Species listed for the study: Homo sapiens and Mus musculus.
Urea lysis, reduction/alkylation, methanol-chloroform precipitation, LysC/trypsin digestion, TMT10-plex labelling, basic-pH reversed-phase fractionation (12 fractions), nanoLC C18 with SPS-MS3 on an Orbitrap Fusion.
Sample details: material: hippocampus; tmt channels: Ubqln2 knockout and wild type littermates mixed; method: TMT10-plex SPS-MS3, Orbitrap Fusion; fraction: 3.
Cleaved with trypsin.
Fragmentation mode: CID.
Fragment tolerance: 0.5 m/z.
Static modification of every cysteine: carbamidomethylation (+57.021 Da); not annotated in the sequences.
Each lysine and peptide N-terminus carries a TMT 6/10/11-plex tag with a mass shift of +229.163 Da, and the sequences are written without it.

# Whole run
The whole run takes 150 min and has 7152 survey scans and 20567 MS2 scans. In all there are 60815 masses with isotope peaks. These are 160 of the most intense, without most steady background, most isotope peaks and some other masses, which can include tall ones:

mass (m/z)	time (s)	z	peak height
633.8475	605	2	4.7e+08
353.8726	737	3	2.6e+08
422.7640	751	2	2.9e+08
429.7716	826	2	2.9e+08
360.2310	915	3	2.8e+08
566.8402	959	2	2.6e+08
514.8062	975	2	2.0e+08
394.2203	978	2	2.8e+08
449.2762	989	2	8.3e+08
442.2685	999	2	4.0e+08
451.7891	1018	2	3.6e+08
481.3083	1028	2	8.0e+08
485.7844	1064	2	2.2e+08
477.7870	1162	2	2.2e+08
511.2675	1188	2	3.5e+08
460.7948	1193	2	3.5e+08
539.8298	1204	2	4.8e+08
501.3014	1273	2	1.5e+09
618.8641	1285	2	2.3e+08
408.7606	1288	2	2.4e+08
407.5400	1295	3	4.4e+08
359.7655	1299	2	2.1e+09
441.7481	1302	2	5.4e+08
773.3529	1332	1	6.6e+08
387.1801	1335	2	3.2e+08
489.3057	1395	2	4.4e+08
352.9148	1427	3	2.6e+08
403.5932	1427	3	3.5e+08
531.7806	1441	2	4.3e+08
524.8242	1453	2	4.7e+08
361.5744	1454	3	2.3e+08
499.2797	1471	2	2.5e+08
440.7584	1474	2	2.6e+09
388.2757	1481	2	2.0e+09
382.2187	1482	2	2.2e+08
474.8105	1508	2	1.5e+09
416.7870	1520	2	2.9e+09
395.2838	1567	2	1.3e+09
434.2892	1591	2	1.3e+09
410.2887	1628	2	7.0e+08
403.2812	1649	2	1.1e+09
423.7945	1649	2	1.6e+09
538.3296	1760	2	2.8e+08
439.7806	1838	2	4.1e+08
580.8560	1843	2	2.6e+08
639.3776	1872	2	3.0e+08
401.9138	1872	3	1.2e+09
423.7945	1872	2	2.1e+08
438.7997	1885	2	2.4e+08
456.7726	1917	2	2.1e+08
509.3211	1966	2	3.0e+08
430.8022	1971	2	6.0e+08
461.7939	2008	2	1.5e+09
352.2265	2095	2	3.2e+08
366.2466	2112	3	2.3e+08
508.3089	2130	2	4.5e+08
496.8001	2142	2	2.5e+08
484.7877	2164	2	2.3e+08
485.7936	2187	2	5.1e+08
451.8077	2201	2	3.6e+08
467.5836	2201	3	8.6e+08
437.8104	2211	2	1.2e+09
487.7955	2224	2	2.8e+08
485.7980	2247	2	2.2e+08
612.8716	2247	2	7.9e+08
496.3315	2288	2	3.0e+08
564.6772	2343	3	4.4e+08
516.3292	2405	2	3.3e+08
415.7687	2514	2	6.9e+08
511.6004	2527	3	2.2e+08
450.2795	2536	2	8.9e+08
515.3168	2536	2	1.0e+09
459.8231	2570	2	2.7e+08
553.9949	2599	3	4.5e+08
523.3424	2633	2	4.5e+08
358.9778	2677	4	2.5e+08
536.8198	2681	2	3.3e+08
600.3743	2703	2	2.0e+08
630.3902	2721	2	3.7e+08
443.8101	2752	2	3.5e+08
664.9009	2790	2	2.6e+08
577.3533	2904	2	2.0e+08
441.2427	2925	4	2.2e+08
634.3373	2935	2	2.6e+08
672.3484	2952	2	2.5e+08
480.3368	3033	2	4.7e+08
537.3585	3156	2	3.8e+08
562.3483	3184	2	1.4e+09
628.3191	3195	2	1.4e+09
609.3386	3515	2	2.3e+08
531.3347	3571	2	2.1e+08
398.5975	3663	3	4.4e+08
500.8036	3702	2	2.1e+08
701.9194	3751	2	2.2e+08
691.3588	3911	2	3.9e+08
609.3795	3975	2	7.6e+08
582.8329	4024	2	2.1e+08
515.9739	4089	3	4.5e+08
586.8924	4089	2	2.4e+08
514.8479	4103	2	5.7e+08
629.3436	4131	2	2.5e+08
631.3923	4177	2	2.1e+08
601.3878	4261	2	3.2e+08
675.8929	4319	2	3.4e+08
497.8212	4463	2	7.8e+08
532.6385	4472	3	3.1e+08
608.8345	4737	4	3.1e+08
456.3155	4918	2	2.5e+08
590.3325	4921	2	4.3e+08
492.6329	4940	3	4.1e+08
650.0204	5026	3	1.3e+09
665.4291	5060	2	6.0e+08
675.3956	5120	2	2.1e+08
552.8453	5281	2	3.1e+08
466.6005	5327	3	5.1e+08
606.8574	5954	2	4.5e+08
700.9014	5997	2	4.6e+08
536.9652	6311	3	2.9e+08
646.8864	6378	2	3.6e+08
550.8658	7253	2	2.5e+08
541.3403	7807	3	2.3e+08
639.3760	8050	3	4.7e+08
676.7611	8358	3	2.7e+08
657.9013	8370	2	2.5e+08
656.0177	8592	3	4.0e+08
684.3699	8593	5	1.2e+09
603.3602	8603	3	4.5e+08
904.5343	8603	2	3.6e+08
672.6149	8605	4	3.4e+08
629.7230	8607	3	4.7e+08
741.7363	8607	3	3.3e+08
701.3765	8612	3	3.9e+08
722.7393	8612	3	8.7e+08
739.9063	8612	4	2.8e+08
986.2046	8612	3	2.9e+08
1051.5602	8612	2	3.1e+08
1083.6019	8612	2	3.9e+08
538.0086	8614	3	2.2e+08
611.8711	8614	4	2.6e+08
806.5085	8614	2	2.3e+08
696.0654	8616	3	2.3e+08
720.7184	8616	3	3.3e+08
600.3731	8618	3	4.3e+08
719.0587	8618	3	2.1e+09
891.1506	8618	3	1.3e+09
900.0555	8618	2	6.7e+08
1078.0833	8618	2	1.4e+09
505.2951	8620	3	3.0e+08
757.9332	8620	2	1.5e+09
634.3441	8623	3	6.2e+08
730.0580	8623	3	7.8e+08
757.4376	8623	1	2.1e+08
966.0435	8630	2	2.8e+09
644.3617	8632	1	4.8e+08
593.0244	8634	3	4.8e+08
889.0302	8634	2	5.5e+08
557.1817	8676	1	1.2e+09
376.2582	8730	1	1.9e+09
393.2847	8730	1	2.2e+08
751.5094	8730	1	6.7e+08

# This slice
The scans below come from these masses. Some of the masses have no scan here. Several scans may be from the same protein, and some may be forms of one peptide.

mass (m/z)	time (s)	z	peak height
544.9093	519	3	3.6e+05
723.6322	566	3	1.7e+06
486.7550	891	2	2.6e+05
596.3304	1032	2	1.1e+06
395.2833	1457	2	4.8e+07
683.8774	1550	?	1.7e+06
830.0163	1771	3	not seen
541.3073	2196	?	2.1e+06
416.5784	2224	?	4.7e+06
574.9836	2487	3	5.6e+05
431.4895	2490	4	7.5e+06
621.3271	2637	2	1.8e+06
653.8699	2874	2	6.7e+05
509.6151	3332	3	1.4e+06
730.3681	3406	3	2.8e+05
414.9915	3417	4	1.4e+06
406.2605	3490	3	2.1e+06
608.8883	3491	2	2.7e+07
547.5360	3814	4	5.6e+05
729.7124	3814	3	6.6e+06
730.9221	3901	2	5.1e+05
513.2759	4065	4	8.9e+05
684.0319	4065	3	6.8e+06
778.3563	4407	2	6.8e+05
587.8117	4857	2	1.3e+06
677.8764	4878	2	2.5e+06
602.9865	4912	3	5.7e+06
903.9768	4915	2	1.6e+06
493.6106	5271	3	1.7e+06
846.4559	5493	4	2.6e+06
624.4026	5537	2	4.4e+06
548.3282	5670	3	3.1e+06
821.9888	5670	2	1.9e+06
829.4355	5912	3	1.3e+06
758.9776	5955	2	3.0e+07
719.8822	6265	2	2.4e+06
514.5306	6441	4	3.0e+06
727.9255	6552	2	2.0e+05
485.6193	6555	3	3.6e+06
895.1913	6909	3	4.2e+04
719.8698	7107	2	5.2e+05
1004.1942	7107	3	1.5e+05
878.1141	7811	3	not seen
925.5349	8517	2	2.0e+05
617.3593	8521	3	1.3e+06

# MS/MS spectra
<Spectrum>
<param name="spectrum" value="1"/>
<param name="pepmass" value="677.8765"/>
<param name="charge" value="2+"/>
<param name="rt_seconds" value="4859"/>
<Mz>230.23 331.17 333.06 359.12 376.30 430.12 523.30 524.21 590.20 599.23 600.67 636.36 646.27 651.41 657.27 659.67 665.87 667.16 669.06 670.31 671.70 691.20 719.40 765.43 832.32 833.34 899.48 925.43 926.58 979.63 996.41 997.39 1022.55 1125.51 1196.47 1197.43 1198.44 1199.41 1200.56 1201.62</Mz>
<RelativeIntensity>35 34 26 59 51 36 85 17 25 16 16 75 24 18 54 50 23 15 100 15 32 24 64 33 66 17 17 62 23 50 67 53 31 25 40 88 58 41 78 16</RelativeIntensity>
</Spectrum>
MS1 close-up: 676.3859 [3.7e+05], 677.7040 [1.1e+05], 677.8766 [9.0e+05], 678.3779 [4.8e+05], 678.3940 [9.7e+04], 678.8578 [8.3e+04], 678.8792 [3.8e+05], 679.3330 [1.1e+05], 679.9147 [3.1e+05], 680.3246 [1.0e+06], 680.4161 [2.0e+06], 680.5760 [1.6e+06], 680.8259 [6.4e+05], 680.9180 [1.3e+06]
Peptide call: EACEIFK
Certainty: tentative
Next best: EACELFK (doubtful)
Protein: Rho GTPase-activating protein 39 (Arhgap39, P59281)
Marked peaks, taking the likeliest candidate: 376.30 y(1); 523.30 y(2); 636.36 y(3); 765.43 y(4); 925.43 y(5); 996.41 y(6); 359.12 b(1); 430.12 b(2); 590.20 b(3); 719.40 b(4); 832.32 b(5); 331.17 a(1); 691.20 a(4); 669.06 prec-H2O++; 524.21 y(2) iso1; 833.34 b(5) iso1; 926.58 y(5) iso1; 997.39 y(6) iso1

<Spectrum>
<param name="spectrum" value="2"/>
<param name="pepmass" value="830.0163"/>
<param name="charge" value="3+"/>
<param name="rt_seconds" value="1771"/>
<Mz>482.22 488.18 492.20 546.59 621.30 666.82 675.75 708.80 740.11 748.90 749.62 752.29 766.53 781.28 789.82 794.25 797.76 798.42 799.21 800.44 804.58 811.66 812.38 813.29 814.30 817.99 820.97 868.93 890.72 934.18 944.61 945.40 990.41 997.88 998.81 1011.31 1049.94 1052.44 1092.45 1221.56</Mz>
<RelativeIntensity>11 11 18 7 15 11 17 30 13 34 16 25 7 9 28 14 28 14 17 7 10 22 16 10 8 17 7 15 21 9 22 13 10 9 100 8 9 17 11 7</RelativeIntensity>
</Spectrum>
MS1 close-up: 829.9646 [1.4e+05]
Peptide call: QEEM[+15.9949]NSQQEEEEMETDTR
Certainty: tentative
Protein: Splicing factor 3B subunit 2 (Sf3b2, Q3UJB0), if the peptide is right
Marked peaks: 492.20 y(4); 621.30 y(5); 752.29 y(6); 1092.45 b(7); 546.59 b(7)++; 675.75 b(9)++; 740.11 b(10)++; 804.58 b(11)++; 868.93 b(12)++; 998.81 b(14)++

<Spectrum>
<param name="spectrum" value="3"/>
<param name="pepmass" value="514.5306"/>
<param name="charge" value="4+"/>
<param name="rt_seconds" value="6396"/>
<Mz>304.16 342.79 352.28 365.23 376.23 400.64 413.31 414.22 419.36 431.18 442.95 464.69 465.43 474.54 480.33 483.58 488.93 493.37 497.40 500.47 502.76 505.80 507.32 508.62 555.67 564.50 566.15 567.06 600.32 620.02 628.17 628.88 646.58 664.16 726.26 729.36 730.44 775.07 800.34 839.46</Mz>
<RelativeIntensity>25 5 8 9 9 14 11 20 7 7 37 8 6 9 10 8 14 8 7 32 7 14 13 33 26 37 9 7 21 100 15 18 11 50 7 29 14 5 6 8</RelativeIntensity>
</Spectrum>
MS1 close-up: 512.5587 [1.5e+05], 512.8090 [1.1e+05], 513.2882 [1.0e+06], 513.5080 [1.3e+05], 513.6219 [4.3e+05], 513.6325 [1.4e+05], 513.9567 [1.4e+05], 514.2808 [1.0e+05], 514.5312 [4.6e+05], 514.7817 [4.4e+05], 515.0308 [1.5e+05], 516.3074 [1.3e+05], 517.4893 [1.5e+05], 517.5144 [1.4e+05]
Peptide call: LAWEAQQAHFHMK
Certainty: confident
Protein: Rho GTPase-activating protein 39 (Arhgap39, P59281)
Marked peaks: 376.23 y(1); 507.32 y(2); 500.47 y(6)++; 628.17 y(8)++; 419.36 y(8)+++; 664.16 y(9)++; 442.95 y(9)+++; 414.22 b(2); 600.32 b(3); 729.36 b(4); 800.34 b(5); 775.07 b(11)++; 464.69 b(6)++ or y(5)++; 564.50 y(7)++ or b(8)++; 730.44 b(4) iso1

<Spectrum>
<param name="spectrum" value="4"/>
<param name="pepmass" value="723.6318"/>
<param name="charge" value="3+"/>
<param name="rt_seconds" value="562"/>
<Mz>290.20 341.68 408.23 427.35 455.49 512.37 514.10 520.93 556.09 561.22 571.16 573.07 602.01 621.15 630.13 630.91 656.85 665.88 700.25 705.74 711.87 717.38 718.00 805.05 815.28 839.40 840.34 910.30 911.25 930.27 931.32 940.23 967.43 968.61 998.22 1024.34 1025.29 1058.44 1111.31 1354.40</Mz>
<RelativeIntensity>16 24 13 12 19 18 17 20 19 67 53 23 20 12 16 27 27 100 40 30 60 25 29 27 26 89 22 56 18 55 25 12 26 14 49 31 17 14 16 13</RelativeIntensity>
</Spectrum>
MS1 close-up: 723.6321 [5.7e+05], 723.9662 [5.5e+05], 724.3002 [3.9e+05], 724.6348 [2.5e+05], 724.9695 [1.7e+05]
Peptide call: SEDYDAGGSQDDEGSHDR
Certainty: confident
Protein: BTB/POZ domain-containing protein 8 (Btbd8, D3YUB6)
Marked peaks: 290.20 y(2); 427.35 y(3); 514.10 y(4); 571.16 y(5); 700.25 y(6); 815.28 y(7); 408.23 y(7)++; 930.27 y(8); 1058.44 y(9); 573.07 y(10)++; 602.01 y(11)++; 630.13 y(12)++; 665.88 y(13)++; 805.05 y(15)++; 561.22 b(3); 839.40 b(5); 910.30 b(6); 967.43 b(7); 1024.34 b(8); 1111.31 b(9); 556.09 b(9)++; 1354.40 b(11); 940.23 b(16)++; 998.22 b(17)++; 621.15 y(12)-H2O++; 656.85 y(13)-H2O++; 718.00 prec-H2O+++; 840.34 b(5) iso1; 911.25 b(6) iso1; 931.32 y(8) iso1; 968.61 b(7) iso1; 1025.29 b(8) iso1

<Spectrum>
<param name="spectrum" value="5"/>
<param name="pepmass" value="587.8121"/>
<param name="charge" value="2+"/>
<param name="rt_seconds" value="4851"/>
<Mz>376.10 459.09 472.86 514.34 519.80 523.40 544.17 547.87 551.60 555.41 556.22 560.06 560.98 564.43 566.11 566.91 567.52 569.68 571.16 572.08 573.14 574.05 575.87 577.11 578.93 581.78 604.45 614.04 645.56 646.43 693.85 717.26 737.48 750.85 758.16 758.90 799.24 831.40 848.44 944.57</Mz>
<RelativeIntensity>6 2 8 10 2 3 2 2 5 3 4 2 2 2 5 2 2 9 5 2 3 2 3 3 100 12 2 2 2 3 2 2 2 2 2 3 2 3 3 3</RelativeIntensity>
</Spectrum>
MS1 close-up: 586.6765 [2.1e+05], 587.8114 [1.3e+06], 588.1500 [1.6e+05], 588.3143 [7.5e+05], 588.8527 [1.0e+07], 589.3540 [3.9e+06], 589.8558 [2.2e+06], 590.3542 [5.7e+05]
Peptide call: no confident match

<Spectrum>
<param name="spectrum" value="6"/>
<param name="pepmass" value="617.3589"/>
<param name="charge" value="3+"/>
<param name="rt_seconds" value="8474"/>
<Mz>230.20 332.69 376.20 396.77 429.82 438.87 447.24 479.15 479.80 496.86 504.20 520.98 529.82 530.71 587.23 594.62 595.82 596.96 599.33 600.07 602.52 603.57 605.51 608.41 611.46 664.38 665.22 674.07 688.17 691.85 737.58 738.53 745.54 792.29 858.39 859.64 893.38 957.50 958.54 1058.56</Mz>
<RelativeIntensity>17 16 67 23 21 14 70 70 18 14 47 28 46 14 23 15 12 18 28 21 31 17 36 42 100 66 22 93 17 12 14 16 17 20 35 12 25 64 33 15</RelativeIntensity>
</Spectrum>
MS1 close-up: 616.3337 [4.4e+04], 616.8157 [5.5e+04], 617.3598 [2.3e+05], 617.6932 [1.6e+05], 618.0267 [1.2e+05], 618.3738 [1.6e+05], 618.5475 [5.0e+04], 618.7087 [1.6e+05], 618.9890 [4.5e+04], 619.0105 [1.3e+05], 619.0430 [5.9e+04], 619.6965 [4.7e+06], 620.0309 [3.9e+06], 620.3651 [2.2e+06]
Peptide call: PLFTGLVTQCQK
Certainty: confident
Protein: NAD(P)H-hydrate epimerase (Naxe, Q8K4Z3)
Marked peaks: 376.20 y(1); 504.20 y(2); 664.38 y(3); 332.69 y(3)++; 792.29 y(4); 396.77 y(4)++; 893.38 y(5); 447.24 y(5)++; 496.86 y(6)++; 587.23 b(3); 858.39 b(6); 429.82 b(6)++; 957.50 b(7); 479.15 b(7)++; 1058.56 b(8); 529.82 b(8)++; 674.07 b(10)++; 520.98 b(8)-H2O++; 611.46 prec-H2O+++; 665.22 y(3) iso1; 958.54 b(7) iso1

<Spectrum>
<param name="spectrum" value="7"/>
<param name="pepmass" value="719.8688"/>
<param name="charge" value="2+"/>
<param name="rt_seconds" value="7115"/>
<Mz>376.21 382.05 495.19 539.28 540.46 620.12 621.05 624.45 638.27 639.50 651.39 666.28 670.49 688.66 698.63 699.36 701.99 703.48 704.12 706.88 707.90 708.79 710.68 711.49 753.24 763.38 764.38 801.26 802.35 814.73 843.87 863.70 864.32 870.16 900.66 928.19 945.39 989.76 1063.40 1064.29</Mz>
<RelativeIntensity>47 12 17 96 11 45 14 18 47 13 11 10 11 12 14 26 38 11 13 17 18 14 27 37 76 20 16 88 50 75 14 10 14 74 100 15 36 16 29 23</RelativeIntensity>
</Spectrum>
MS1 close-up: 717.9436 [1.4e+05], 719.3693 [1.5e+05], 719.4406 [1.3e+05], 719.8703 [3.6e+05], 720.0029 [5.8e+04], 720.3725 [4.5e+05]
Peptide call: not identified

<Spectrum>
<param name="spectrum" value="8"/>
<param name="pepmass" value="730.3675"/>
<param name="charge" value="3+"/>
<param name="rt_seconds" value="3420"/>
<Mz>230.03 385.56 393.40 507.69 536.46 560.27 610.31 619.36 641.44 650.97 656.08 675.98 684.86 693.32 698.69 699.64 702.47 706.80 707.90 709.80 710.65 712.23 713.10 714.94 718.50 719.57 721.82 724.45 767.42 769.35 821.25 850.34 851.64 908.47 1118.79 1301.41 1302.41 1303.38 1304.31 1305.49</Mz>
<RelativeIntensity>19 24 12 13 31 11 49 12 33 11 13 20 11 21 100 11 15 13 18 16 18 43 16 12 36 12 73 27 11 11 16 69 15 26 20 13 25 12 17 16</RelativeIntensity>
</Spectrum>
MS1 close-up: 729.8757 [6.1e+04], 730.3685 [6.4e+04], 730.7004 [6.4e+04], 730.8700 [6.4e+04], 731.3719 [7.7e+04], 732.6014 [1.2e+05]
Peptide call: DSSHLMNGPISQTTSQTR
Certainty: fairly confident
Protein: La-related protein 4B (Larp4b, Q6A0A2)
Marked peaks: 693.32 y(6); 821.25 y(7); 908.47 y(8); 1118.79 y(10); 560.27 y(10)++; 710.65 y(13)++; 767.42 y(14)++; 656.08 b(4); 769.35 b(5); 385.56 b(5)++; 507.69 b(7)++; 536.46 b(8)++; 641.44 b(10)++; 684.86 b(11)++; 850.34 b(14)++; 675.98 b(11)-H2O++; 724.45 prec-H2O+++

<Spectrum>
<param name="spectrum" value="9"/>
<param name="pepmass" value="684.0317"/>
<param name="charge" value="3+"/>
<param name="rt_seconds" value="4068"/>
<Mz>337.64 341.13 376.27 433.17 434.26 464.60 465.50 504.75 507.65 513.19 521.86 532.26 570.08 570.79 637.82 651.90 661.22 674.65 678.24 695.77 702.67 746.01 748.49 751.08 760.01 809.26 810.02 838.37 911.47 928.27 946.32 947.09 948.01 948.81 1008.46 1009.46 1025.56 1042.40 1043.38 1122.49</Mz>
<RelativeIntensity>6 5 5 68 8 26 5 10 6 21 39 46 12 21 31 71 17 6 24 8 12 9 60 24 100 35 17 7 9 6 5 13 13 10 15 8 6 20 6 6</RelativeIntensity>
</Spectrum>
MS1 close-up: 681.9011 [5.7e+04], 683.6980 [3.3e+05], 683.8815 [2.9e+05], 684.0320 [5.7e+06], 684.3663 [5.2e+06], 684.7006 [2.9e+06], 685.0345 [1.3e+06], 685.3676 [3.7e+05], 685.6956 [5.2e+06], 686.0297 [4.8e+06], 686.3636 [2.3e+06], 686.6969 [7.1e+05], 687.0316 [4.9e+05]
Peptide call: RGQMPENPYSEVGK
Certainty: confident
Protein: SH3 and multiple ankyrin repeat domains protein 2 (Shank2, Q80Z38)
Marked peaks: 376.27 y(1); 433.17 y(2); 532.26 y(3); 661.22 y(4); 748.49 y(5); 911.47 y(6); 1008.46 y(7); 504.75 y(7)++; 1122.49 y(8); 674.65 y(10)++; 928.27 b(6); 464.60 b(6)++; 1042.40 b(7); 521.86 b(7)++; 570.79 b(8)++; 651.90 b(9)++; 695.77 b(10)++; 760.01 b(11)++; 809.26 b(12)++; 838.37 b(13)++; 513.19 b(7)-NH3++ or b(7)-H2O++; 678.24 prec-H2O+++; 434.26 y(2) iso1; 1009.46 y(7) iso1; 1043.38 b(7) iso1

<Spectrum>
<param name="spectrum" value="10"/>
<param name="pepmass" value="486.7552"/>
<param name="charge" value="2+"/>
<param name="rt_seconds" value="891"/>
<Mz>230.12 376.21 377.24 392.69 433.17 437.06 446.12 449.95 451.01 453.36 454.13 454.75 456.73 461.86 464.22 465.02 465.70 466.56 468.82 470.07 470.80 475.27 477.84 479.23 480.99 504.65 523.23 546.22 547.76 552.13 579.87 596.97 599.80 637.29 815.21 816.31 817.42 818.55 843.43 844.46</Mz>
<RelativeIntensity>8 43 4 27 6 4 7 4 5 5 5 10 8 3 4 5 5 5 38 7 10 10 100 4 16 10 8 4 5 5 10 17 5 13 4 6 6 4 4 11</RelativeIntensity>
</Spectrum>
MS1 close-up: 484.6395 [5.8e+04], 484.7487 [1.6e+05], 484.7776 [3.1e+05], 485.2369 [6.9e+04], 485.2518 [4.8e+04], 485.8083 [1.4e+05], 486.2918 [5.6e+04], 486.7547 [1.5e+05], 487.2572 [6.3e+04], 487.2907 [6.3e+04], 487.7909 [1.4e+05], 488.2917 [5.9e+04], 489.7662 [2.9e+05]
Peptide call: no confident match

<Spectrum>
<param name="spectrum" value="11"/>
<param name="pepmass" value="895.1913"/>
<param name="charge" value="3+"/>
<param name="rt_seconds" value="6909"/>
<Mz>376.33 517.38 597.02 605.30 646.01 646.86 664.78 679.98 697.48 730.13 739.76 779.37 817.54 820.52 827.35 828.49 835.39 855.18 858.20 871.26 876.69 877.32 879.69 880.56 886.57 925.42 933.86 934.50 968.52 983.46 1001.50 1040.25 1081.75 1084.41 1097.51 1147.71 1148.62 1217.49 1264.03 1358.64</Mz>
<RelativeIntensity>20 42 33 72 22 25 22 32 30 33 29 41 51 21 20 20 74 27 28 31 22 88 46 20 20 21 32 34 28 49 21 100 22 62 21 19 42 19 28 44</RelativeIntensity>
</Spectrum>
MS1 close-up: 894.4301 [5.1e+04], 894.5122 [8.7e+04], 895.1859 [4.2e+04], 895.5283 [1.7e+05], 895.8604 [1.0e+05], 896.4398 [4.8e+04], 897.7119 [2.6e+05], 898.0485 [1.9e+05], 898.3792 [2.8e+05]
Peptide call: SLSPQLLQQTPSKPDGATK
Certainty: fairly confident
Protein: SH3 and multiple ankyrin repeat domains protein 2 (Shank2, Q80Z38)
Marked peaks: 376.33 y(1); 605.30 y(4); 817.54 y(6); 1358.64 y(9); 679.98 y(9)++; 730.13 y(10)++; 858.20 y(12)++; 1084.41 y(16)++; 517.38 b(3); 968.52 b(7); 934.50 b(13)++; 1040.25 b(15)++; 925.42 b(13)-H2O++ or b(13)-NH3++

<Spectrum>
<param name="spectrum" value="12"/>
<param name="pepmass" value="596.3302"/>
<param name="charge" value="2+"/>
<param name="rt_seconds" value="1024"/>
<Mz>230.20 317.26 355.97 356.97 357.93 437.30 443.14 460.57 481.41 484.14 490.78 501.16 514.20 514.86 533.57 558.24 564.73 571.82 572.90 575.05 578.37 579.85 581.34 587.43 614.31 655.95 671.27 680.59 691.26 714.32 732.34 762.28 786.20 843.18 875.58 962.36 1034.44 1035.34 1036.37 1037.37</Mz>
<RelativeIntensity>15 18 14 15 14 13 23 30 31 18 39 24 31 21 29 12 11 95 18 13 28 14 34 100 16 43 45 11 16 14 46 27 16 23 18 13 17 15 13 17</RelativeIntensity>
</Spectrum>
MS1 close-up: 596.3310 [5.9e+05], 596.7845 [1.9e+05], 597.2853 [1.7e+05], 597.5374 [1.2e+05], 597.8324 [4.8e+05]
Peptide call: SLAGSSPSTR
Certainty: confident
Protein: Rho GTPase-activating protein 33 (Arhgap33, Q80YF9)
Marked peaks: 691.26 y(7); 762.28 y(8); 875.58 y(9); 317.26 b(1); 501.16 b(3); 558.24 b(4); 732.34 b(6); 443.14 y(4)-NH3; 714.32 b(6)-H2O; 587.43 prec-H2O++

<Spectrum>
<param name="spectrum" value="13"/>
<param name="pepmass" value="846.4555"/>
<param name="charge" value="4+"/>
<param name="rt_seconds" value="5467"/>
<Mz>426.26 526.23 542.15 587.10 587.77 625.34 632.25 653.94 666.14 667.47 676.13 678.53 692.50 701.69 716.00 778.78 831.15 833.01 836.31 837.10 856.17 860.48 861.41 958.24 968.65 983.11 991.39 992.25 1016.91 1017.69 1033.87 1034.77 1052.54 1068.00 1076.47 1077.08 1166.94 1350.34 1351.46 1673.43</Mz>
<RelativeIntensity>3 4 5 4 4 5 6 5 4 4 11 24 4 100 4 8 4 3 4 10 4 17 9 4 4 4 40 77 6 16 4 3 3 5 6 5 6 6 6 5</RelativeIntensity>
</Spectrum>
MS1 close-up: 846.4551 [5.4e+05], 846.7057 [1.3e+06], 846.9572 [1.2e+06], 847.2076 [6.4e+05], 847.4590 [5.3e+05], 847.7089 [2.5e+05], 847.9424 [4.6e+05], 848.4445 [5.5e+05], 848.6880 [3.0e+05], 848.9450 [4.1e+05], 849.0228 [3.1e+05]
Peptide call: RPTTPAPTPTTPPQPPDPSKPPPGPMQH
Certainty: fairly confident
Protein: E3 ubiquitin-protein ligase PPP1R11 (Ppp1r11, A5A4Y9)
Marked peaks: 666.14 y(6); 860.48 y(8); 701.69 y(11)++; 856.17 y(14)++; 968.65 y(16)++; 1016.91 y(17)++; 678.53 y(17)+++; 1166.94 y(20)++; 526.23 b(8)++; 625.34 b(10)++; 676.13 b(11)++; 837.10 b(14)++; 991.39 b(17)++; 667.47 b(4)-H2O; 861.41 y(8) iso1

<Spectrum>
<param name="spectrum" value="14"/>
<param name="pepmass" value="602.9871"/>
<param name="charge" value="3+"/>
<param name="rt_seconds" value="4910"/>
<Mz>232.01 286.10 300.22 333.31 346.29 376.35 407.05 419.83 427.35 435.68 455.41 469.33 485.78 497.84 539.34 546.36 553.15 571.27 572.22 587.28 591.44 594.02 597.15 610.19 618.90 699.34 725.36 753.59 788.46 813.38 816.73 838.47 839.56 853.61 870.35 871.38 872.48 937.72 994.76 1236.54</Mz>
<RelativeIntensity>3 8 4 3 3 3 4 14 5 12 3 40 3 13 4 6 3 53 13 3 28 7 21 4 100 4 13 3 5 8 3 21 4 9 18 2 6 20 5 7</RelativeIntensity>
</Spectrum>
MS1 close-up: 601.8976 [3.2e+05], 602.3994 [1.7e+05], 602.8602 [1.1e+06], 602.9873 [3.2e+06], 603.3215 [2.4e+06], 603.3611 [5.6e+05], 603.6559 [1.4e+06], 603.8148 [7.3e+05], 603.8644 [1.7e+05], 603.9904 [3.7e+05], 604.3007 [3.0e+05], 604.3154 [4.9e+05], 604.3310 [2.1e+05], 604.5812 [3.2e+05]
Peptide call: FYGQLVGNQPQNGR
Certainty: confident
Protein: Probable E3 ubiquitin-protein ligase DTX3 (Dtx3, Q80V91)
Marked peaks: 232.01 y(2); 346.29 y(3); 571.27 y(5); 286.10 y(5)++; 699.34 y(6); 813.38 y(7); 407.05 y(7)++; 870.35 y(8); 435.68 y(8)++; 725.36 b(4); 838.47 b(5); 419.83 b(5)++; 469.33 b(6)++; 497.84 b(7)++; 1236.54 b(9); 618.90 b(9)++; 788.46 b(12)++; 572.22 y(5) iso1; 839.56 b(5) iso1; 871.38 y(8) iso1

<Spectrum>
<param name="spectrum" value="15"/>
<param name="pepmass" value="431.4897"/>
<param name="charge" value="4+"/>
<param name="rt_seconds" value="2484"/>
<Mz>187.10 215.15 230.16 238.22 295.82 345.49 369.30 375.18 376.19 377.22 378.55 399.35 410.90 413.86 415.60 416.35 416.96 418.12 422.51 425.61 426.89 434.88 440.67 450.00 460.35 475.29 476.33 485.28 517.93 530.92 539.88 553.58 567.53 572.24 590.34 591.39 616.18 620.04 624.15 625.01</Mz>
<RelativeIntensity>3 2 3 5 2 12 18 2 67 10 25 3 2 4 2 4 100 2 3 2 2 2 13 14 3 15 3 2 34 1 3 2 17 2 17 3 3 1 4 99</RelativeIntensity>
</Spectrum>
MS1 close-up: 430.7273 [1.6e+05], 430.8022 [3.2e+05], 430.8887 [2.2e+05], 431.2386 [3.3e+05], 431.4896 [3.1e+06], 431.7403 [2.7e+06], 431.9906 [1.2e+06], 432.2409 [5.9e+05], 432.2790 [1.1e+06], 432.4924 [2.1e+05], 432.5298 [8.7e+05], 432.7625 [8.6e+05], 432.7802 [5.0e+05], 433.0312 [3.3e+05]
Peptide call: ALACHHDVDVK
Certainty: confident
Protein: Armadillo repeat-containing protein 10 (Armc10, Q9D0L7)
Marked peaks: 376.19 y(1); 475.29 y(2); 238.22 y(2)++; 590.34 y(3); 539.88 y(7)++; 460.35 b(6)++; 517.93 b(7)++; 567.53 b(8)++; 378.55 b(8)+++; 625.01 b(9)++; 416.96 b(9)+++; 450.00 b(10)+++; 572.24 y(3)-H2O; 345.49 y(4)++ or b(7)+++; 377.22 y(1) iso1; 476.33 y(2) iso1; 591.39 y(3) iso1

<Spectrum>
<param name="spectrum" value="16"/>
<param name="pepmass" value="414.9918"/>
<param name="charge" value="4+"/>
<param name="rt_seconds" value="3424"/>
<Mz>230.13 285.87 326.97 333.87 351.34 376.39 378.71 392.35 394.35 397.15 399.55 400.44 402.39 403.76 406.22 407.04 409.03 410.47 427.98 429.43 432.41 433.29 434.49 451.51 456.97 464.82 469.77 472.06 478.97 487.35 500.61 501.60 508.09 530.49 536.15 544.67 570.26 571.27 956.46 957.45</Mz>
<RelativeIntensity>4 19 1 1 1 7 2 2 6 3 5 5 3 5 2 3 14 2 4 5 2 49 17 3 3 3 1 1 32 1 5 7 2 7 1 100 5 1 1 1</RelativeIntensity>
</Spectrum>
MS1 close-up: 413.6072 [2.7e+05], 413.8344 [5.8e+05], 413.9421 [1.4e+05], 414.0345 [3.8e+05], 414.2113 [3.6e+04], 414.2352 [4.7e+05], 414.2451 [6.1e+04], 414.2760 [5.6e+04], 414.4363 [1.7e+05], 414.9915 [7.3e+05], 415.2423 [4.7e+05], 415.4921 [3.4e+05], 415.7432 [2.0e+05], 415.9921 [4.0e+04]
Peptide call: RPCLTVMHGK
Certainty: confident
Protein: Syntaxin-binding protein 5 (Stxbp5, Q8K400)
Marked peaks: 376.39 y(1); 433.29 y(2); 570.26 y(3); 285.87 y(3)++; 451.51 y(6)++; 429.43 b(5)++; 478.97 b(6)++; 544.67 b(7)++; 409.03 b(8)+++; 571.27 y(3) iso1

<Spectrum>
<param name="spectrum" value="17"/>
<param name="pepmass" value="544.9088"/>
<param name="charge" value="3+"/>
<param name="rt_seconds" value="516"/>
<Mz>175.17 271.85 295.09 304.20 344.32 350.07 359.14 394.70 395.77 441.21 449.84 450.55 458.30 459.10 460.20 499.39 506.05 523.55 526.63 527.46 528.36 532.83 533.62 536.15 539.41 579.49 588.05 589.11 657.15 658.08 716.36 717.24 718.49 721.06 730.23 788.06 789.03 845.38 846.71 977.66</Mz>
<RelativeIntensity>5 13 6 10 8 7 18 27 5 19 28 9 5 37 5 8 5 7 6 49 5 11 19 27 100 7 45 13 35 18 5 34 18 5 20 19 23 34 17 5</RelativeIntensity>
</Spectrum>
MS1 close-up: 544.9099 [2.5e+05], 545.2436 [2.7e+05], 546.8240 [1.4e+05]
Peptide call: NDEEQMDTHER
Certainty: confident
Protein: Zinc finger protein 148 (Znf148, Q61624)
Marked peaks: 175.17 y(1); 304.20 y(2); 441.21 y(3); 271.85 y(4)++; 657.15 y(5); 788.06 y(6); 394.70 y(6)++; 344.32 b(1); 717.24 b(4); 359.14 b(4)++; 845.38 b(5); 730.23 b(10)++; 449.84 y(7)-H2O++; 459.10 b(2) or y(7)++; 588.05 y(9)++ or b(3); 658.08 y(5) iso1

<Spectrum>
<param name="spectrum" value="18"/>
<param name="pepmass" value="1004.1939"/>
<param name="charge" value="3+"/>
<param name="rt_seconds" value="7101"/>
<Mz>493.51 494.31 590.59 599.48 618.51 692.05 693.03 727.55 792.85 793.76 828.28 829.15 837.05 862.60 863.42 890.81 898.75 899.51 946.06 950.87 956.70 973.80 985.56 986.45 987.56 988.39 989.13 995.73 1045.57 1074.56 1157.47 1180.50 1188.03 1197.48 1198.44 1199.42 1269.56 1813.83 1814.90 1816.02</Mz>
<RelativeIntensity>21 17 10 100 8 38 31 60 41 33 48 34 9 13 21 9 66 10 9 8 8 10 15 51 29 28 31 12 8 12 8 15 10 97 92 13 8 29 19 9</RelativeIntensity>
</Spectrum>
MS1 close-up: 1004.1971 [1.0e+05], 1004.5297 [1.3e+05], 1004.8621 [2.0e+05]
Peptide call: QEIQEGQINIAMASAPNPPSSGAGGK
Certainty: tentative
Protein: BRCA1-associated protein (Brap, Q99MP8), if the peptide is right
Marked peaks: 618.51 y(5); 986.45 y(9); 1197.48 y(11); 599.48 y(11)++; 1269.56 b(9); 692.05 b(10)++; 727.55 b(11)++; 792.85 b(12)++; 828.28 b(13)++; 1813.83 b(15); 1180.50 y(11)-NH3; 898.75 b(15)-H2O++; 1188.03 b(21)-H2O++; 987.56 y(9) iso1; 1198.44 y(11) iso1; 1814.90 b(15) iso1

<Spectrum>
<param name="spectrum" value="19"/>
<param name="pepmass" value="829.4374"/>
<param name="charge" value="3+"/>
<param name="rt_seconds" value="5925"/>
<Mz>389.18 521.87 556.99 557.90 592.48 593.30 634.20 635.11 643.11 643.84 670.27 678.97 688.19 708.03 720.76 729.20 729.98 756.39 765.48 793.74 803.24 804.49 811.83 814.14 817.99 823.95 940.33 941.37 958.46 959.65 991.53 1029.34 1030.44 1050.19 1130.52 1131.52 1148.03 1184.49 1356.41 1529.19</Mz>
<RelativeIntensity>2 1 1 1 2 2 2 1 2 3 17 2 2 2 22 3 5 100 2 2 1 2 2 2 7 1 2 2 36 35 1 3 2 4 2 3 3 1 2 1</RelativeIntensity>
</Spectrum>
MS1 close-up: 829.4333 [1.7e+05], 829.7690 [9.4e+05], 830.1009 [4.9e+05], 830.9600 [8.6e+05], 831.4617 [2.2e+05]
Peptide call: GALGCPQEAATATAPGSGTAVTLR
Certainty: fairly confident
Protein: Calcium/manganese antiporter SLC30A10 (Slc30a10, Q3UVU3)
Marked peaks: 958.46 y(10); 1029.34 y(11); 1130.52 y(12); 729.20 b(13)++; 940.33 y(10)-H2O; 720.76 b(13)-H2O++ or b(13)-NH3++; 941.37 y(10)-H2O iso1; 1030.44 y(11) iso1

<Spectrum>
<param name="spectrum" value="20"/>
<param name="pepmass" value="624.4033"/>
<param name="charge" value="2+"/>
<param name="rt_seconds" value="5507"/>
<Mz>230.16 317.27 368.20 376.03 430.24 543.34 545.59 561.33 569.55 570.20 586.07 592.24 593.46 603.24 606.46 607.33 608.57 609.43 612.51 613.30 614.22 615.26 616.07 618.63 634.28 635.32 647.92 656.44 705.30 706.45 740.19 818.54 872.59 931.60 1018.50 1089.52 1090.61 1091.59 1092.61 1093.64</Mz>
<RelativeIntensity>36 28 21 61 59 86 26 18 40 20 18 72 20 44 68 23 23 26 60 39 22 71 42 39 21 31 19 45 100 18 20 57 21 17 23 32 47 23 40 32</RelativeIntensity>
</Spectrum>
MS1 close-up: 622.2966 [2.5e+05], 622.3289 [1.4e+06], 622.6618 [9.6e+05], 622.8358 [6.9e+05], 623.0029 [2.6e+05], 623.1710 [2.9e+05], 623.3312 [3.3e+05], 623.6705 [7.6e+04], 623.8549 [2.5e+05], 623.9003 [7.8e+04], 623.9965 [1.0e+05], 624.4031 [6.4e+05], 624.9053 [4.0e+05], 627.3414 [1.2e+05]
Peptide call: SLILSEK
Certainty: leaning
Protein: Protein diaphanous homolog 2 (Diaph2, O70566), if the peptide is right
Marked peaks: 376.03 y(1); 592.24 y(3); 705.30 y(4); 818.54 y(5); 931.60 y(6); 317.27 b(1); 430.24 b(2); 543.34 b(3); 656.44 b(4); 872.59 b(6); 615.26 prec-H2O++; 706.45 y(4) iso1

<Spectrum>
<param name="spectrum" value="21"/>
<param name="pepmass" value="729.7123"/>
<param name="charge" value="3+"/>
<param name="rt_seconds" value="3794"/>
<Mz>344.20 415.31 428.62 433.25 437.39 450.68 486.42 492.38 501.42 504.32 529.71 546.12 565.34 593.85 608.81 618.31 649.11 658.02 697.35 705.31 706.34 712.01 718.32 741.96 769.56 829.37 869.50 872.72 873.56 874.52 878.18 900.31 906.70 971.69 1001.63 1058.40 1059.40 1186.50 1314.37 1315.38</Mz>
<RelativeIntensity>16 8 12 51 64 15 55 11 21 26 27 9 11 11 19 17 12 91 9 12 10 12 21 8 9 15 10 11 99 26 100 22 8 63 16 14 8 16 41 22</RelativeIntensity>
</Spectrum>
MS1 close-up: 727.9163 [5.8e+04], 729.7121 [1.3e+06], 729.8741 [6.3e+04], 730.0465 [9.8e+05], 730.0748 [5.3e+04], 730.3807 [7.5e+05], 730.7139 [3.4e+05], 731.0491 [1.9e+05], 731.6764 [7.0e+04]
Peptide call: NSDPWAASQQPASNAGK
Certainty: confident
Protein: Epsin-2 (Epn2, Q8CHU3)
Marked peaks: 433.25 y(2); 504.32 y(3); 618.31 y(4); 705.31 y(5); 873.56 y(7); 437.39 y(7)++; 1001.63 y(8); 501.42 y(8)++; 565.34 y(9)++; 608.81 y(10)++; 344.20 b(1); 546.12 b(3); 829.37 b(5); 900.31 b(6); 450.68 b(6)++; 971.69 b(7); 1058.40 b(8); 529.71 b(8)++; 1186.50 b(9); 593.85 b(9)++; 1314.37 b(10); 658.02 b(10)++; 741.96 b(12)++; 878.18 b(15)++; 906.70 b(16)++; 492.38 y(8)-H2O++; 697.35 b(11)-H2O++; 486.42 y(3)-H2O or b(7)++; 874.52 y(7) iso1; 1059.40 b(8) iso1; 1315.38 b(10) iso1

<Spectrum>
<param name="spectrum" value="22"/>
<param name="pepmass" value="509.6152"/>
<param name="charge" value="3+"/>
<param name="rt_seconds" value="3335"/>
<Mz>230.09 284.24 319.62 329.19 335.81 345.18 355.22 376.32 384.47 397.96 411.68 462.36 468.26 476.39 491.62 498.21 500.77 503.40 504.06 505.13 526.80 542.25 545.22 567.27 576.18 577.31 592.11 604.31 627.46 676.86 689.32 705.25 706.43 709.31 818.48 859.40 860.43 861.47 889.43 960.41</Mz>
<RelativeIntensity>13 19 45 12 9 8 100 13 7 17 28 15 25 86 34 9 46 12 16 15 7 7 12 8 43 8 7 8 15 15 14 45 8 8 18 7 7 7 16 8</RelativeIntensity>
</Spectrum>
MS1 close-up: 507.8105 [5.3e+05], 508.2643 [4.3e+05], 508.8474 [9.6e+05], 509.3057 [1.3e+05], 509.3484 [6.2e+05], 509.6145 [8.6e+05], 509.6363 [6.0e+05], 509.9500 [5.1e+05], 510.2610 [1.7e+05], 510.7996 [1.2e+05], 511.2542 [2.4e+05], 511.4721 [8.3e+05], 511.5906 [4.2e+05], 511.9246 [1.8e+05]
Peptide call: THVAALEACAVR
Certainty: confident
Protein: Octanoyl-[acyl-carrier-protein]:protein N-octanoyltransferase LIPT2, mitochondrial (Lipt2, Q9D009)
Marked peaks: 345.18 y(3); 576.18 y(5); 705.25 y(6); 818.48 y(7); 889.43 y(8); 960.41 y(9); 468.26 b(2); 567.27 b(3); 284.24 b(3)++; 319.62 b(4)++; 709.31 b(5); 355.22 b(5)++; 411.68 b(6)++; 476.39 b(7)++; 592.11 b(9)++; 627.46 b(10)++; 676.86 b(11)++; 577.31 y(5) iso1; 706.43 y(6) iso1

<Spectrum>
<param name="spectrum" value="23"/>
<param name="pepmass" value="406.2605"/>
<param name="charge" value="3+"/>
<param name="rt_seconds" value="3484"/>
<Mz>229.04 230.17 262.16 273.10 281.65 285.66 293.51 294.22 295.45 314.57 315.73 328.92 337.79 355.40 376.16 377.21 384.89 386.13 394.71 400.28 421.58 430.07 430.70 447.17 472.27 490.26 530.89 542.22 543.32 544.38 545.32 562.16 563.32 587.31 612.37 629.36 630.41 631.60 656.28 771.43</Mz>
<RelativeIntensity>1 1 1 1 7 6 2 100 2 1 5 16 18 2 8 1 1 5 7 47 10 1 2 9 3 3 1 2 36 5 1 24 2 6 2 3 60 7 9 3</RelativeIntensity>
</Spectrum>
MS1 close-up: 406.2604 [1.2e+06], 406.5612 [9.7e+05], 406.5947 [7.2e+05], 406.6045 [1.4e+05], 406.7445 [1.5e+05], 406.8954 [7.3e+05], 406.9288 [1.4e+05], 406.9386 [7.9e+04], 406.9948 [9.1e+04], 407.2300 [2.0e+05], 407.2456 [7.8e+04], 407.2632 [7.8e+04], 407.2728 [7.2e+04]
Peptide call: TLVSPNK
Certainty: fairly confident
Next best: ITVSPNK (doubtful)
Protein: Breast carcinoma-amplified sequence 1 homolog (Bcas1, Q80YN3)
Marked peaks, taking the likeliest candidate: 376.16 y(1); 490.26 y(2); 587.31 y(3); 294.22 y(3)++; 337.79 y(4)++; 543.32 b(3); 630.41 b(4); 315.73 b(4)++; 421.58 b(6)++; 472.27 y(2)-H2O; 656.28 y(4)-H2O; 328.92 y(4)-H2O++; 400.28 prec-H2O+++; 377.21 y(1) iso1; 544.38 b(3) iso1; 631.60 b(4) iso1

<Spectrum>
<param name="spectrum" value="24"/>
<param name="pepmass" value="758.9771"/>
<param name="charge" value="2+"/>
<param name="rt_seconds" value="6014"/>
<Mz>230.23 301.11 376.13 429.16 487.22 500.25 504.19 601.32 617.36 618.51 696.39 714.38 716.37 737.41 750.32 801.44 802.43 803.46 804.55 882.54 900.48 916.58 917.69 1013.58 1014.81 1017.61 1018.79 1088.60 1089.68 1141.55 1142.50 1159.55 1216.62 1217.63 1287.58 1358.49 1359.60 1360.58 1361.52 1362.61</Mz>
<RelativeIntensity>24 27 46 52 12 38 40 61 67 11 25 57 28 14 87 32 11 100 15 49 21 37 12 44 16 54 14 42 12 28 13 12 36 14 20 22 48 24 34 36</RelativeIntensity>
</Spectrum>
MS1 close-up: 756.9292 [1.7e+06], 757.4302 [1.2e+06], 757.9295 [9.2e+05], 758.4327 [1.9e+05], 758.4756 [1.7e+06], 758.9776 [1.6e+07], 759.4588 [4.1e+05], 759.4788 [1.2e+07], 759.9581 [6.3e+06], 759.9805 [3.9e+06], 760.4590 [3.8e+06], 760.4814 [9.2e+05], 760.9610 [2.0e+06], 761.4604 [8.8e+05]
Peptide call: AQATISVLQK
Certainty: confident
Protein: Neuroplastin (Nptn, P97300)
Marked peaks: 376.13 y(1); 504.19 y(2); 617.36 y(3); 716.37 y(4); 803.46 y(5); 916.58 y(6); 1017.61 y(7); 1088.60 y(8); 1216.62 y(9); 301.11 b(1); 429.16 b(2); 500.25 b(3); 601.32 b(4); 714.38 b(5); 801.44 b(6); 900.48 b(7); 1013.58 b(8); 1141.55 b(9); 487.22 y(2)-NH3; 696.39 b(5)-H2O; 882.54 b(7)-H2O; 750.32 prec-H2O++; 618.51 y(3) iso1; 802.43 b(6) iso1; 804.55 y(5) iso1; 917.69 y(6) iso1; 1018.79 y(7) iso1; 1089.68 y(8) iso1; 1142.50 b(9) iso1; 1217.63 y(9) iso1

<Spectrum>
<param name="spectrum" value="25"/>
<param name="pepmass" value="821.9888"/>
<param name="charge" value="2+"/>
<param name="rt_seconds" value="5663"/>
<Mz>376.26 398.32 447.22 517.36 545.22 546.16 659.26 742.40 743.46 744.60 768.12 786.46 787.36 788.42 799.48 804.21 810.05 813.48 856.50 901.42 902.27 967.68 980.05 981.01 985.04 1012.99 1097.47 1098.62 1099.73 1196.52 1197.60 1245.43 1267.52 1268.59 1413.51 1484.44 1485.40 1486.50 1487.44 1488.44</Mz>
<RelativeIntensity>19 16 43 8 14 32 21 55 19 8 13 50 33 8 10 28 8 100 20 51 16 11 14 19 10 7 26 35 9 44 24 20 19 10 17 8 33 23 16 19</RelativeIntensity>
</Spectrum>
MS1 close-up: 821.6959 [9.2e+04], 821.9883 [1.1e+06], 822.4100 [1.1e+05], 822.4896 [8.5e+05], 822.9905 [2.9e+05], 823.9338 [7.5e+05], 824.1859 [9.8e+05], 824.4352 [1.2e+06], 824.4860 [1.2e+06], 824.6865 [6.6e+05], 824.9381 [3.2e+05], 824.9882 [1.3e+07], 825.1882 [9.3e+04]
Peptide call: PAFNQNPVVAK
Certainty: confident
Protein: SH3 and multiple ankyrin repeat domains protein 2 (Shank2, Q80Z38)
Marked peaks: 376.26 y(1); 447.22 y(2); 546.16 y(3); 742.40 y(5); 856.50 y(6); 1098.62 y(8); 398.32 b(2); 545.22 b(3); 659.26 b(4); 901.42 b(6); 1097.47 b(8); 1196.52 b(9); 1267.52 b(10); 517.36 a(3); 743.46 y(5) iso1; 902.27 b(6) iso1; 1099.73 y(8) iso1; 1197.60 b(9) iso1; 1268.59 b(10) iso1

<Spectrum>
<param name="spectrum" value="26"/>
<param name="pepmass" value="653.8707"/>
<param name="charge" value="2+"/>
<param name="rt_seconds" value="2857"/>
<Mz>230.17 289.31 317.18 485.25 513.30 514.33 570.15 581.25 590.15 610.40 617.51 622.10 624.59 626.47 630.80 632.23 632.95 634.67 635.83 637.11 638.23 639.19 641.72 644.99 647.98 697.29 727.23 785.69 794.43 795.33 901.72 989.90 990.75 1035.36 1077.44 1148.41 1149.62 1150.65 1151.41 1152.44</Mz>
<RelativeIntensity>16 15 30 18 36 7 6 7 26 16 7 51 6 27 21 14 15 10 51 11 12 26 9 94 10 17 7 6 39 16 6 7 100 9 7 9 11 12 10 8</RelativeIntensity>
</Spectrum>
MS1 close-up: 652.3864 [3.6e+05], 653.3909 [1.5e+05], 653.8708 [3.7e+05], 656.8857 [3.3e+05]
Peptide call: SPVPSPPGSPR
Certainty: confident
Protein: Heat shock 70 kDa protein 12B (Hspa12b, Q9CZJ2)
Marked peaks: 697.29 y(7); 794.43 y(8); 990.75 y(10); 317.18 b(1); 289.31 a(1); 485.25 a(3); 513.30 y(5) or b(3); 610.40 b(4) or y(6); 644.99 prec-H2O++; 795.33 y(8) iso1

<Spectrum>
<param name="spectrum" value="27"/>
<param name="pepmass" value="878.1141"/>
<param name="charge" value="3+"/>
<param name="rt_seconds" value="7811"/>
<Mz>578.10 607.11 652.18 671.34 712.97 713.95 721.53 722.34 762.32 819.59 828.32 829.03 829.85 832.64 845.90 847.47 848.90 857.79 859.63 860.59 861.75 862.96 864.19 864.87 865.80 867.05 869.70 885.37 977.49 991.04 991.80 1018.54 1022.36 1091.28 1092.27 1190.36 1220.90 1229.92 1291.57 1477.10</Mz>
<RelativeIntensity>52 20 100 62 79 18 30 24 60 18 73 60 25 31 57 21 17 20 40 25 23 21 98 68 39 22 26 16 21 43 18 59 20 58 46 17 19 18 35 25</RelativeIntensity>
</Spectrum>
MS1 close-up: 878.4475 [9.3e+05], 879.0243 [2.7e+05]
Peptide call: GIIGYVGEHGETVNIPDAYQDR
Certainty: confident
Protein: Dual 3',5'-cyclic-AMP and -GMP phosphodiesterase 11A (Pde11a, P0C1Q2)
Marked peaks: 652.18 y(5); 864.19 y(7); 977.49 y(8); 1091.28 y(9); 1190.36 y(10); 1291.57 y(11); 832.64 b(6); 1018.54 b(8); 607.11 b(10)++; 671.34 b(11)++; 828.32 b(14)++; 885.37 b(15)++; 991.04 b(17)++; 1229.92 b(21)++; 712.97 b(12)-H2O++; 819.59 b(14)-H2O++; 1220.90 b(21)-H2O++ or b(21)-NH3++; 1092.27 y(9) iso1

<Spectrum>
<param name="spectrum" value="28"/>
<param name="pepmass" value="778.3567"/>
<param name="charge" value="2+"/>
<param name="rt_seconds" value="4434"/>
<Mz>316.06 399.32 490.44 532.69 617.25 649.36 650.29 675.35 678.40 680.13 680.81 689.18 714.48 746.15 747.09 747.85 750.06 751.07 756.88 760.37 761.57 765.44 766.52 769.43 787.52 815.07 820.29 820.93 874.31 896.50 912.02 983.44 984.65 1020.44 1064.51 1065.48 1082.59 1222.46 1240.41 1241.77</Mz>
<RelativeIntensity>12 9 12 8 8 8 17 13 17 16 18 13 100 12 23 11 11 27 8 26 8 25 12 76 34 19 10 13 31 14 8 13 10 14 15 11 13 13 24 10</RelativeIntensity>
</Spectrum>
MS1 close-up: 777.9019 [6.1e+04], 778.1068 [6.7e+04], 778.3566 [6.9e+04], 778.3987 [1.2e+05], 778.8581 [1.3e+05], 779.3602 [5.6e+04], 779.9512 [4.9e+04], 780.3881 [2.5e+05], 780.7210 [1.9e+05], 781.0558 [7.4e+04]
Peptide call: EMSTFASVGTHC
Certainty: confident
Protein: Prosaposin receptor GPR37 (Gpr37, Q9QY42)
Marked peaks: 316.06 y(2); 678.40 b(4); 896.50 b(6); 983.44 b(7); 1082.59 b(8); 1064.51 b(8)-H2O; 1222.46 b(10)-H2O; 650.29 a(4); 490.44 b(2) or y(9)++; 769.43 prec-H2O++; 1065.48 b(8)-H2O iso1

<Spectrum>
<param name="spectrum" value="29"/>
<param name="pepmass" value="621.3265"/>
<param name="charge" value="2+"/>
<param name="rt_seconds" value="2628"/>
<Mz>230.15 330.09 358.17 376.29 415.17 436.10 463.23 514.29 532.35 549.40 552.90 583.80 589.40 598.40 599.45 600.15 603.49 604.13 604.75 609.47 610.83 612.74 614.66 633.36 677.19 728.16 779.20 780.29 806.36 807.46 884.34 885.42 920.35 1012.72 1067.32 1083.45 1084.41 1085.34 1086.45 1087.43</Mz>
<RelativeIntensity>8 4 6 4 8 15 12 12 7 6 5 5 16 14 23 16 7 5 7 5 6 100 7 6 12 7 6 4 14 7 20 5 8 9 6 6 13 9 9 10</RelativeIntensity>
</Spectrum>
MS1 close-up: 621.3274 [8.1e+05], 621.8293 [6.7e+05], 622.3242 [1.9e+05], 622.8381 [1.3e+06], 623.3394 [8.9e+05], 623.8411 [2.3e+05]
Peptide call: QGVYENFR
Certainty: confident
Protein: Rho guanine nucleotide exchange factor TIAM1 (Tiam1, Q60610)
Marked peaks: 436.10 y(3); 728.16 y(5); 884.34 y(7); 358.17 b(1); 415.17 b(2); 514.29 b(3); 677.19 b(4); 806.36 b(5); 920.35 b(6); 1067.32 b(7); 330.09 a(1); 807.46 b(5) iso1; 885.42 y(7) iso1

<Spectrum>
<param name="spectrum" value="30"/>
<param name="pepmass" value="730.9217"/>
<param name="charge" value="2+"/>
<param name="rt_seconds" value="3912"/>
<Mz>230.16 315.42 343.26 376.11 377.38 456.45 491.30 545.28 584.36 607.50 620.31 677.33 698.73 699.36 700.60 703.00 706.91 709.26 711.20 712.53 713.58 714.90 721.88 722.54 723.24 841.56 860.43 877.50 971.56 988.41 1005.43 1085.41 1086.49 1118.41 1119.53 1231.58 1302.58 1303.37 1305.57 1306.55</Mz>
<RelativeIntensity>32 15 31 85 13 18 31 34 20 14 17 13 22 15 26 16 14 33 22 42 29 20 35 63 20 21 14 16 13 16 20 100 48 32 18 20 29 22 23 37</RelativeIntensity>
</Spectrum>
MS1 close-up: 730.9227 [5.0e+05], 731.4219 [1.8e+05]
Peptide call: LLQQEEDK
Certainty: confident
Protein: Cytoplasmic dynein 2 heavy chain 1 (Dync2h1, Q45VK7)
Marked peaks: 376.11 y(1); 491.30 y(2); 620.31 y(3); 877.50 y(5); 1005.43 y(6); 1118.41 y(7); 343.26 b(1); 456.45 b(2); 584.36 b(3); 712.53 b(4); 841.56 b(5); 1085.41 b(7); 860.43 y(5)-NH3; 988.41 y(6)-NH3; 315.42 a(1); 721.88 prec-H2O++; 1086.49 b(7) iso1; 1119.53 y(7) iso1

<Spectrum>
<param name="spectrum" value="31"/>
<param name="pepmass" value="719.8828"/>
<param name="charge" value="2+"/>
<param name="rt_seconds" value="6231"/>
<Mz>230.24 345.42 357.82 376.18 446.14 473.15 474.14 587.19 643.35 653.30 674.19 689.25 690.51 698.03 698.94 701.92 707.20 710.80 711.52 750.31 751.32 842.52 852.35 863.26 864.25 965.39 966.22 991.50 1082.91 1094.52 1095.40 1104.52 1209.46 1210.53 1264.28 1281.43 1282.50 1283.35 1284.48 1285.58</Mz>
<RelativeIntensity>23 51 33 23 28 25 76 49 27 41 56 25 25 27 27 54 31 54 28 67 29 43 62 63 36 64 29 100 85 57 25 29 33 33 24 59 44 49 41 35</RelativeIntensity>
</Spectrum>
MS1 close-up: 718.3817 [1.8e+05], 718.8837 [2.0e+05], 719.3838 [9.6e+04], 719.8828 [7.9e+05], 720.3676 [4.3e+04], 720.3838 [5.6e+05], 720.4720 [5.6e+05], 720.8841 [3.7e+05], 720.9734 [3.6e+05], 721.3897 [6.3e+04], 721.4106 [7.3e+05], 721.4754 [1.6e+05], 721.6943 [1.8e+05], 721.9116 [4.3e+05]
Peptide call: DELYIQLCR
Certainty: confident
Protein: Rho GTPase-activating protein 39 (Arhgap39, P59281)
Marked peaks: 689.25 y(5); 345.42 y(5)++; 852.35 y(6); 965.39 y(7); 1094.52 y(8); 474.14 b(2); 587.19 b(3); 750.31 b(4); 863.26 b(5); 991.50 b(6); 1104.52 b(7); 446.14 a(2); 710.80 prec-H2O++; 751.32 b(4) iso1; 864.25 b(5) iso1; 966.22 y(7) iso1; 1095.40 y(8) iso1

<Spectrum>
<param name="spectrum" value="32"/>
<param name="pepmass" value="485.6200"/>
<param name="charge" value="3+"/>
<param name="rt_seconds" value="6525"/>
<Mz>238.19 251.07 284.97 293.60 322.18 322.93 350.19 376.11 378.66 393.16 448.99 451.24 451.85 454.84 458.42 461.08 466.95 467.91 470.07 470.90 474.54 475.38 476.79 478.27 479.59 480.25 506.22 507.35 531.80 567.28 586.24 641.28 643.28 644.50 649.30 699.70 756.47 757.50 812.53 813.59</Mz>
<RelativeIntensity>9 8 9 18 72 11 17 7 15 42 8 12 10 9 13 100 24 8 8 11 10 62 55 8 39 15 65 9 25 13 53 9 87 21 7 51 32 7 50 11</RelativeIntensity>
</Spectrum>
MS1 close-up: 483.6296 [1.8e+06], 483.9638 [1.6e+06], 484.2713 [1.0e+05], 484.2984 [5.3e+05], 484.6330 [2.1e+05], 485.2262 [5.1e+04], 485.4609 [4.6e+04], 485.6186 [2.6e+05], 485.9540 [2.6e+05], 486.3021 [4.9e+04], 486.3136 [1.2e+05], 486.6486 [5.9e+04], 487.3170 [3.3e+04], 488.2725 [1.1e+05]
Peptide call: NNQLLHLAFR
Certainty: confident
Protein: Protein rogdi homolog (Rogdi, Q3TDK6)
Marked peaks: 322.18 y(2); 393.16 y(3); 506.22 y(4); 643.28 y(5); 756.47 y(6); 378.66 y(6)++; 458.42 b(2); 586.24 b(3); 812.53 b(5); 475.38 b(6)++; 531.80 b(7)++; 567.28 b(8)++; 641.28 b(9)++; 376.11 y(3)-NH3; 479.59 prec-H2O+++; 507.35 y(4) iso1; 757.50 y(6) iso1; 813.59 b(5) iso1

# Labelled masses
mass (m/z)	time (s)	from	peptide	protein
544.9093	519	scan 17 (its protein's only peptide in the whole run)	NDEEQMDTHER	Znf148 (rests on one peptide)
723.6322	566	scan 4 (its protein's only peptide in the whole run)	SEDYDAGGSQDDEGSHDR	Btbd8 (rests on one peptide)
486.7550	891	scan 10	unassigned	-
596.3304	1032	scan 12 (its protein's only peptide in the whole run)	SLAGSSPSTR	Arhgap33 (rests on one peptide)
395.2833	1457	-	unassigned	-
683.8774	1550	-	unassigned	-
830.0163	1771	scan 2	QEEM[+15.9949]NSQQEEEEMETDTR (uncertain)	Sf3b2, if the peptide is right
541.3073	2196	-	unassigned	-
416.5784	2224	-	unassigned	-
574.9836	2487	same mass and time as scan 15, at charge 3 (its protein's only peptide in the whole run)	ALACHHDVDVK	Armc10 (rests on one peptide)
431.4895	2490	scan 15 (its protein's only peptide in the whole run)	ALACHHDVDVK	Armc10 (rests on one peptide)
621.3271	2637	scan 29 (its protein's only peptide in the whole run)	QGVYENFR	Tiam1 (rests on one peptide)
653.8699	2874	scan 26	SPVPSPPGSPR	Hspa12b
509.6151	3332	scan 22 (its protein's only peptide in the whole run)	THVAALEACAVR	Lipt2 (rests on one peptide)
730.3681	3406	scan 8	DSSHLMNGPISQTTSQTR	Larp4b
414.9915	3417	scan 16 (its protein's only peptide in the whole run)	RPCLTVMHGK	Stxbp5 (rests on one peptide)
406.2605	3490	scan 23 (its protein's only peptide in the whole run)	TLVSPNK	Bcas1 (rests on one peptide)
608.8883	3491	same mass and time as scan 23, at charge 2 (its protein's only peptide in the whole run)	TLVSPNK	Bcas1 (rests on one peptide)
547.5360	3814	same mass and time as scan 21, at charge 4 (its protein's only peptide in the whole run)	NSDPWAASQQPASNAGK	Epn2 (rests on one peptide)
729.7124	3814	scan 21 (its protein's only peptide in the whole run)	NSDPWAASQQPASNAGK	Epn2 (rests on one peptide)
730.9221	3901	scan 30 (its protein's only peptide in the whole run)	LLQQEEDK	Dync2h1 (rests on one peptide)
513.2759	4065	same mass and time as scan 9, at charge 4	RGQMPENPYSEVGK	Shank2
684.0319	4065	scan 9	RGQMPENPYSEVGK	Shank2
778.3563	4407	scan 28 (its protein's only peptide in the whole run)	EMSTFASVGTHC	Gpr37 (rests on one peptide)
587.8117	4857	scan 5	unassigned	-
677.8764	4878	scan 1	EACEIFK (I or L uncertain)	Arhgap39
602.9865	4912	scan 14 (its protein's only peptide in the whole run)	FYGQLVGNQPQNGR	Dtx3 (rests on one peptide)
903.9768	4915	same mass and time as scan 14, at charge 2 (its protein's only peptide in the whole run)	FYGQLVGNQPQNGR	Dtx3 (rests on one peptide)
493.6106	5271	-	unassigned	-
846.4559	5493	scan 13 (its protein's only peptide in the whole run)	RPTTPAPTPTTPPQPPDPSKPPPGPMQH	Ppp1r11 (rests on one peptide)
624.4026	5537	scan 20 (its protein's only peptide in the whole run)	SLILSEK (uncertain)	Diaph2, if the peptide is right (rests on one peptide)
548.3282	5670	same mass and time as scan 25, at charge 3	PAFNQNPVVAK	Shank2
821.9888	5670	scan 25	PAFNQNPVVAK	Shank2
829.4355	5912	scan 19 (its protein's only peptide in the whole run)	GALGCPQEAATATAPGSGTAVTLR	Slc30a10 (rests on one peptide)
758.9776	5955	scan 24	AQATISVLQK	Nptn
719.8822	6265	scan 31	DELYIQLCR	Arhgap39
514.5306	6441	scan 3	LAWEAQQAHFHMK	Arhgap39
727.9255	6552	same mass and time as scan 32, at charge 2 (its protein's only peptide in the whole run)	NNQLLHLAFR	Rogdi (rests on one peptide)
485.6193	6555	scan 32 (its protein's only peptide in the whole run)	NNQLLHLAFR	Rogdi (rests on one peptide)
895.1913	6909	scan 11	SLSPQLLQQTPSKPDGATK	Shank2
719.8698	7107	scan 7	unassigned	-
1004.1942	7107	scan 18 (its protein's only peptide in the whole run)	QEIQEGQINIAMASAPNPPSSGAGGK (uncertain)	Brap, if the peptide is right (rests on one peptide)
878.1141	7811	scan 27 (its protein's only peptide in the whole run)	GIIGYVGEHGETVNIPDAYQDR	Pde11a (rests on one peptide)
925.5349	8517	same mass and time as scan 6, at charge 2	PLFTGLVTQCQK	Naxe
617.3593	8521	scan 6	PLFTGLVTQCQK	Naxe

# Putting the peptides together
- Scans 1, 3 and 31: 3 peptides of Rho GTPase-activating protein 39 (Arhgap39, P59281). These scans cover residues 552-564, 735-741 and 775-783 of its 1107 residues.
- Scans 9, 11 and 25: 3 peptides of SH3 and multiple ankyrin repeat domains protein 2 (Shank2, Q80Z38). These scans cover residues 65-83, 547-557 and 607-620 of its 1476 residues.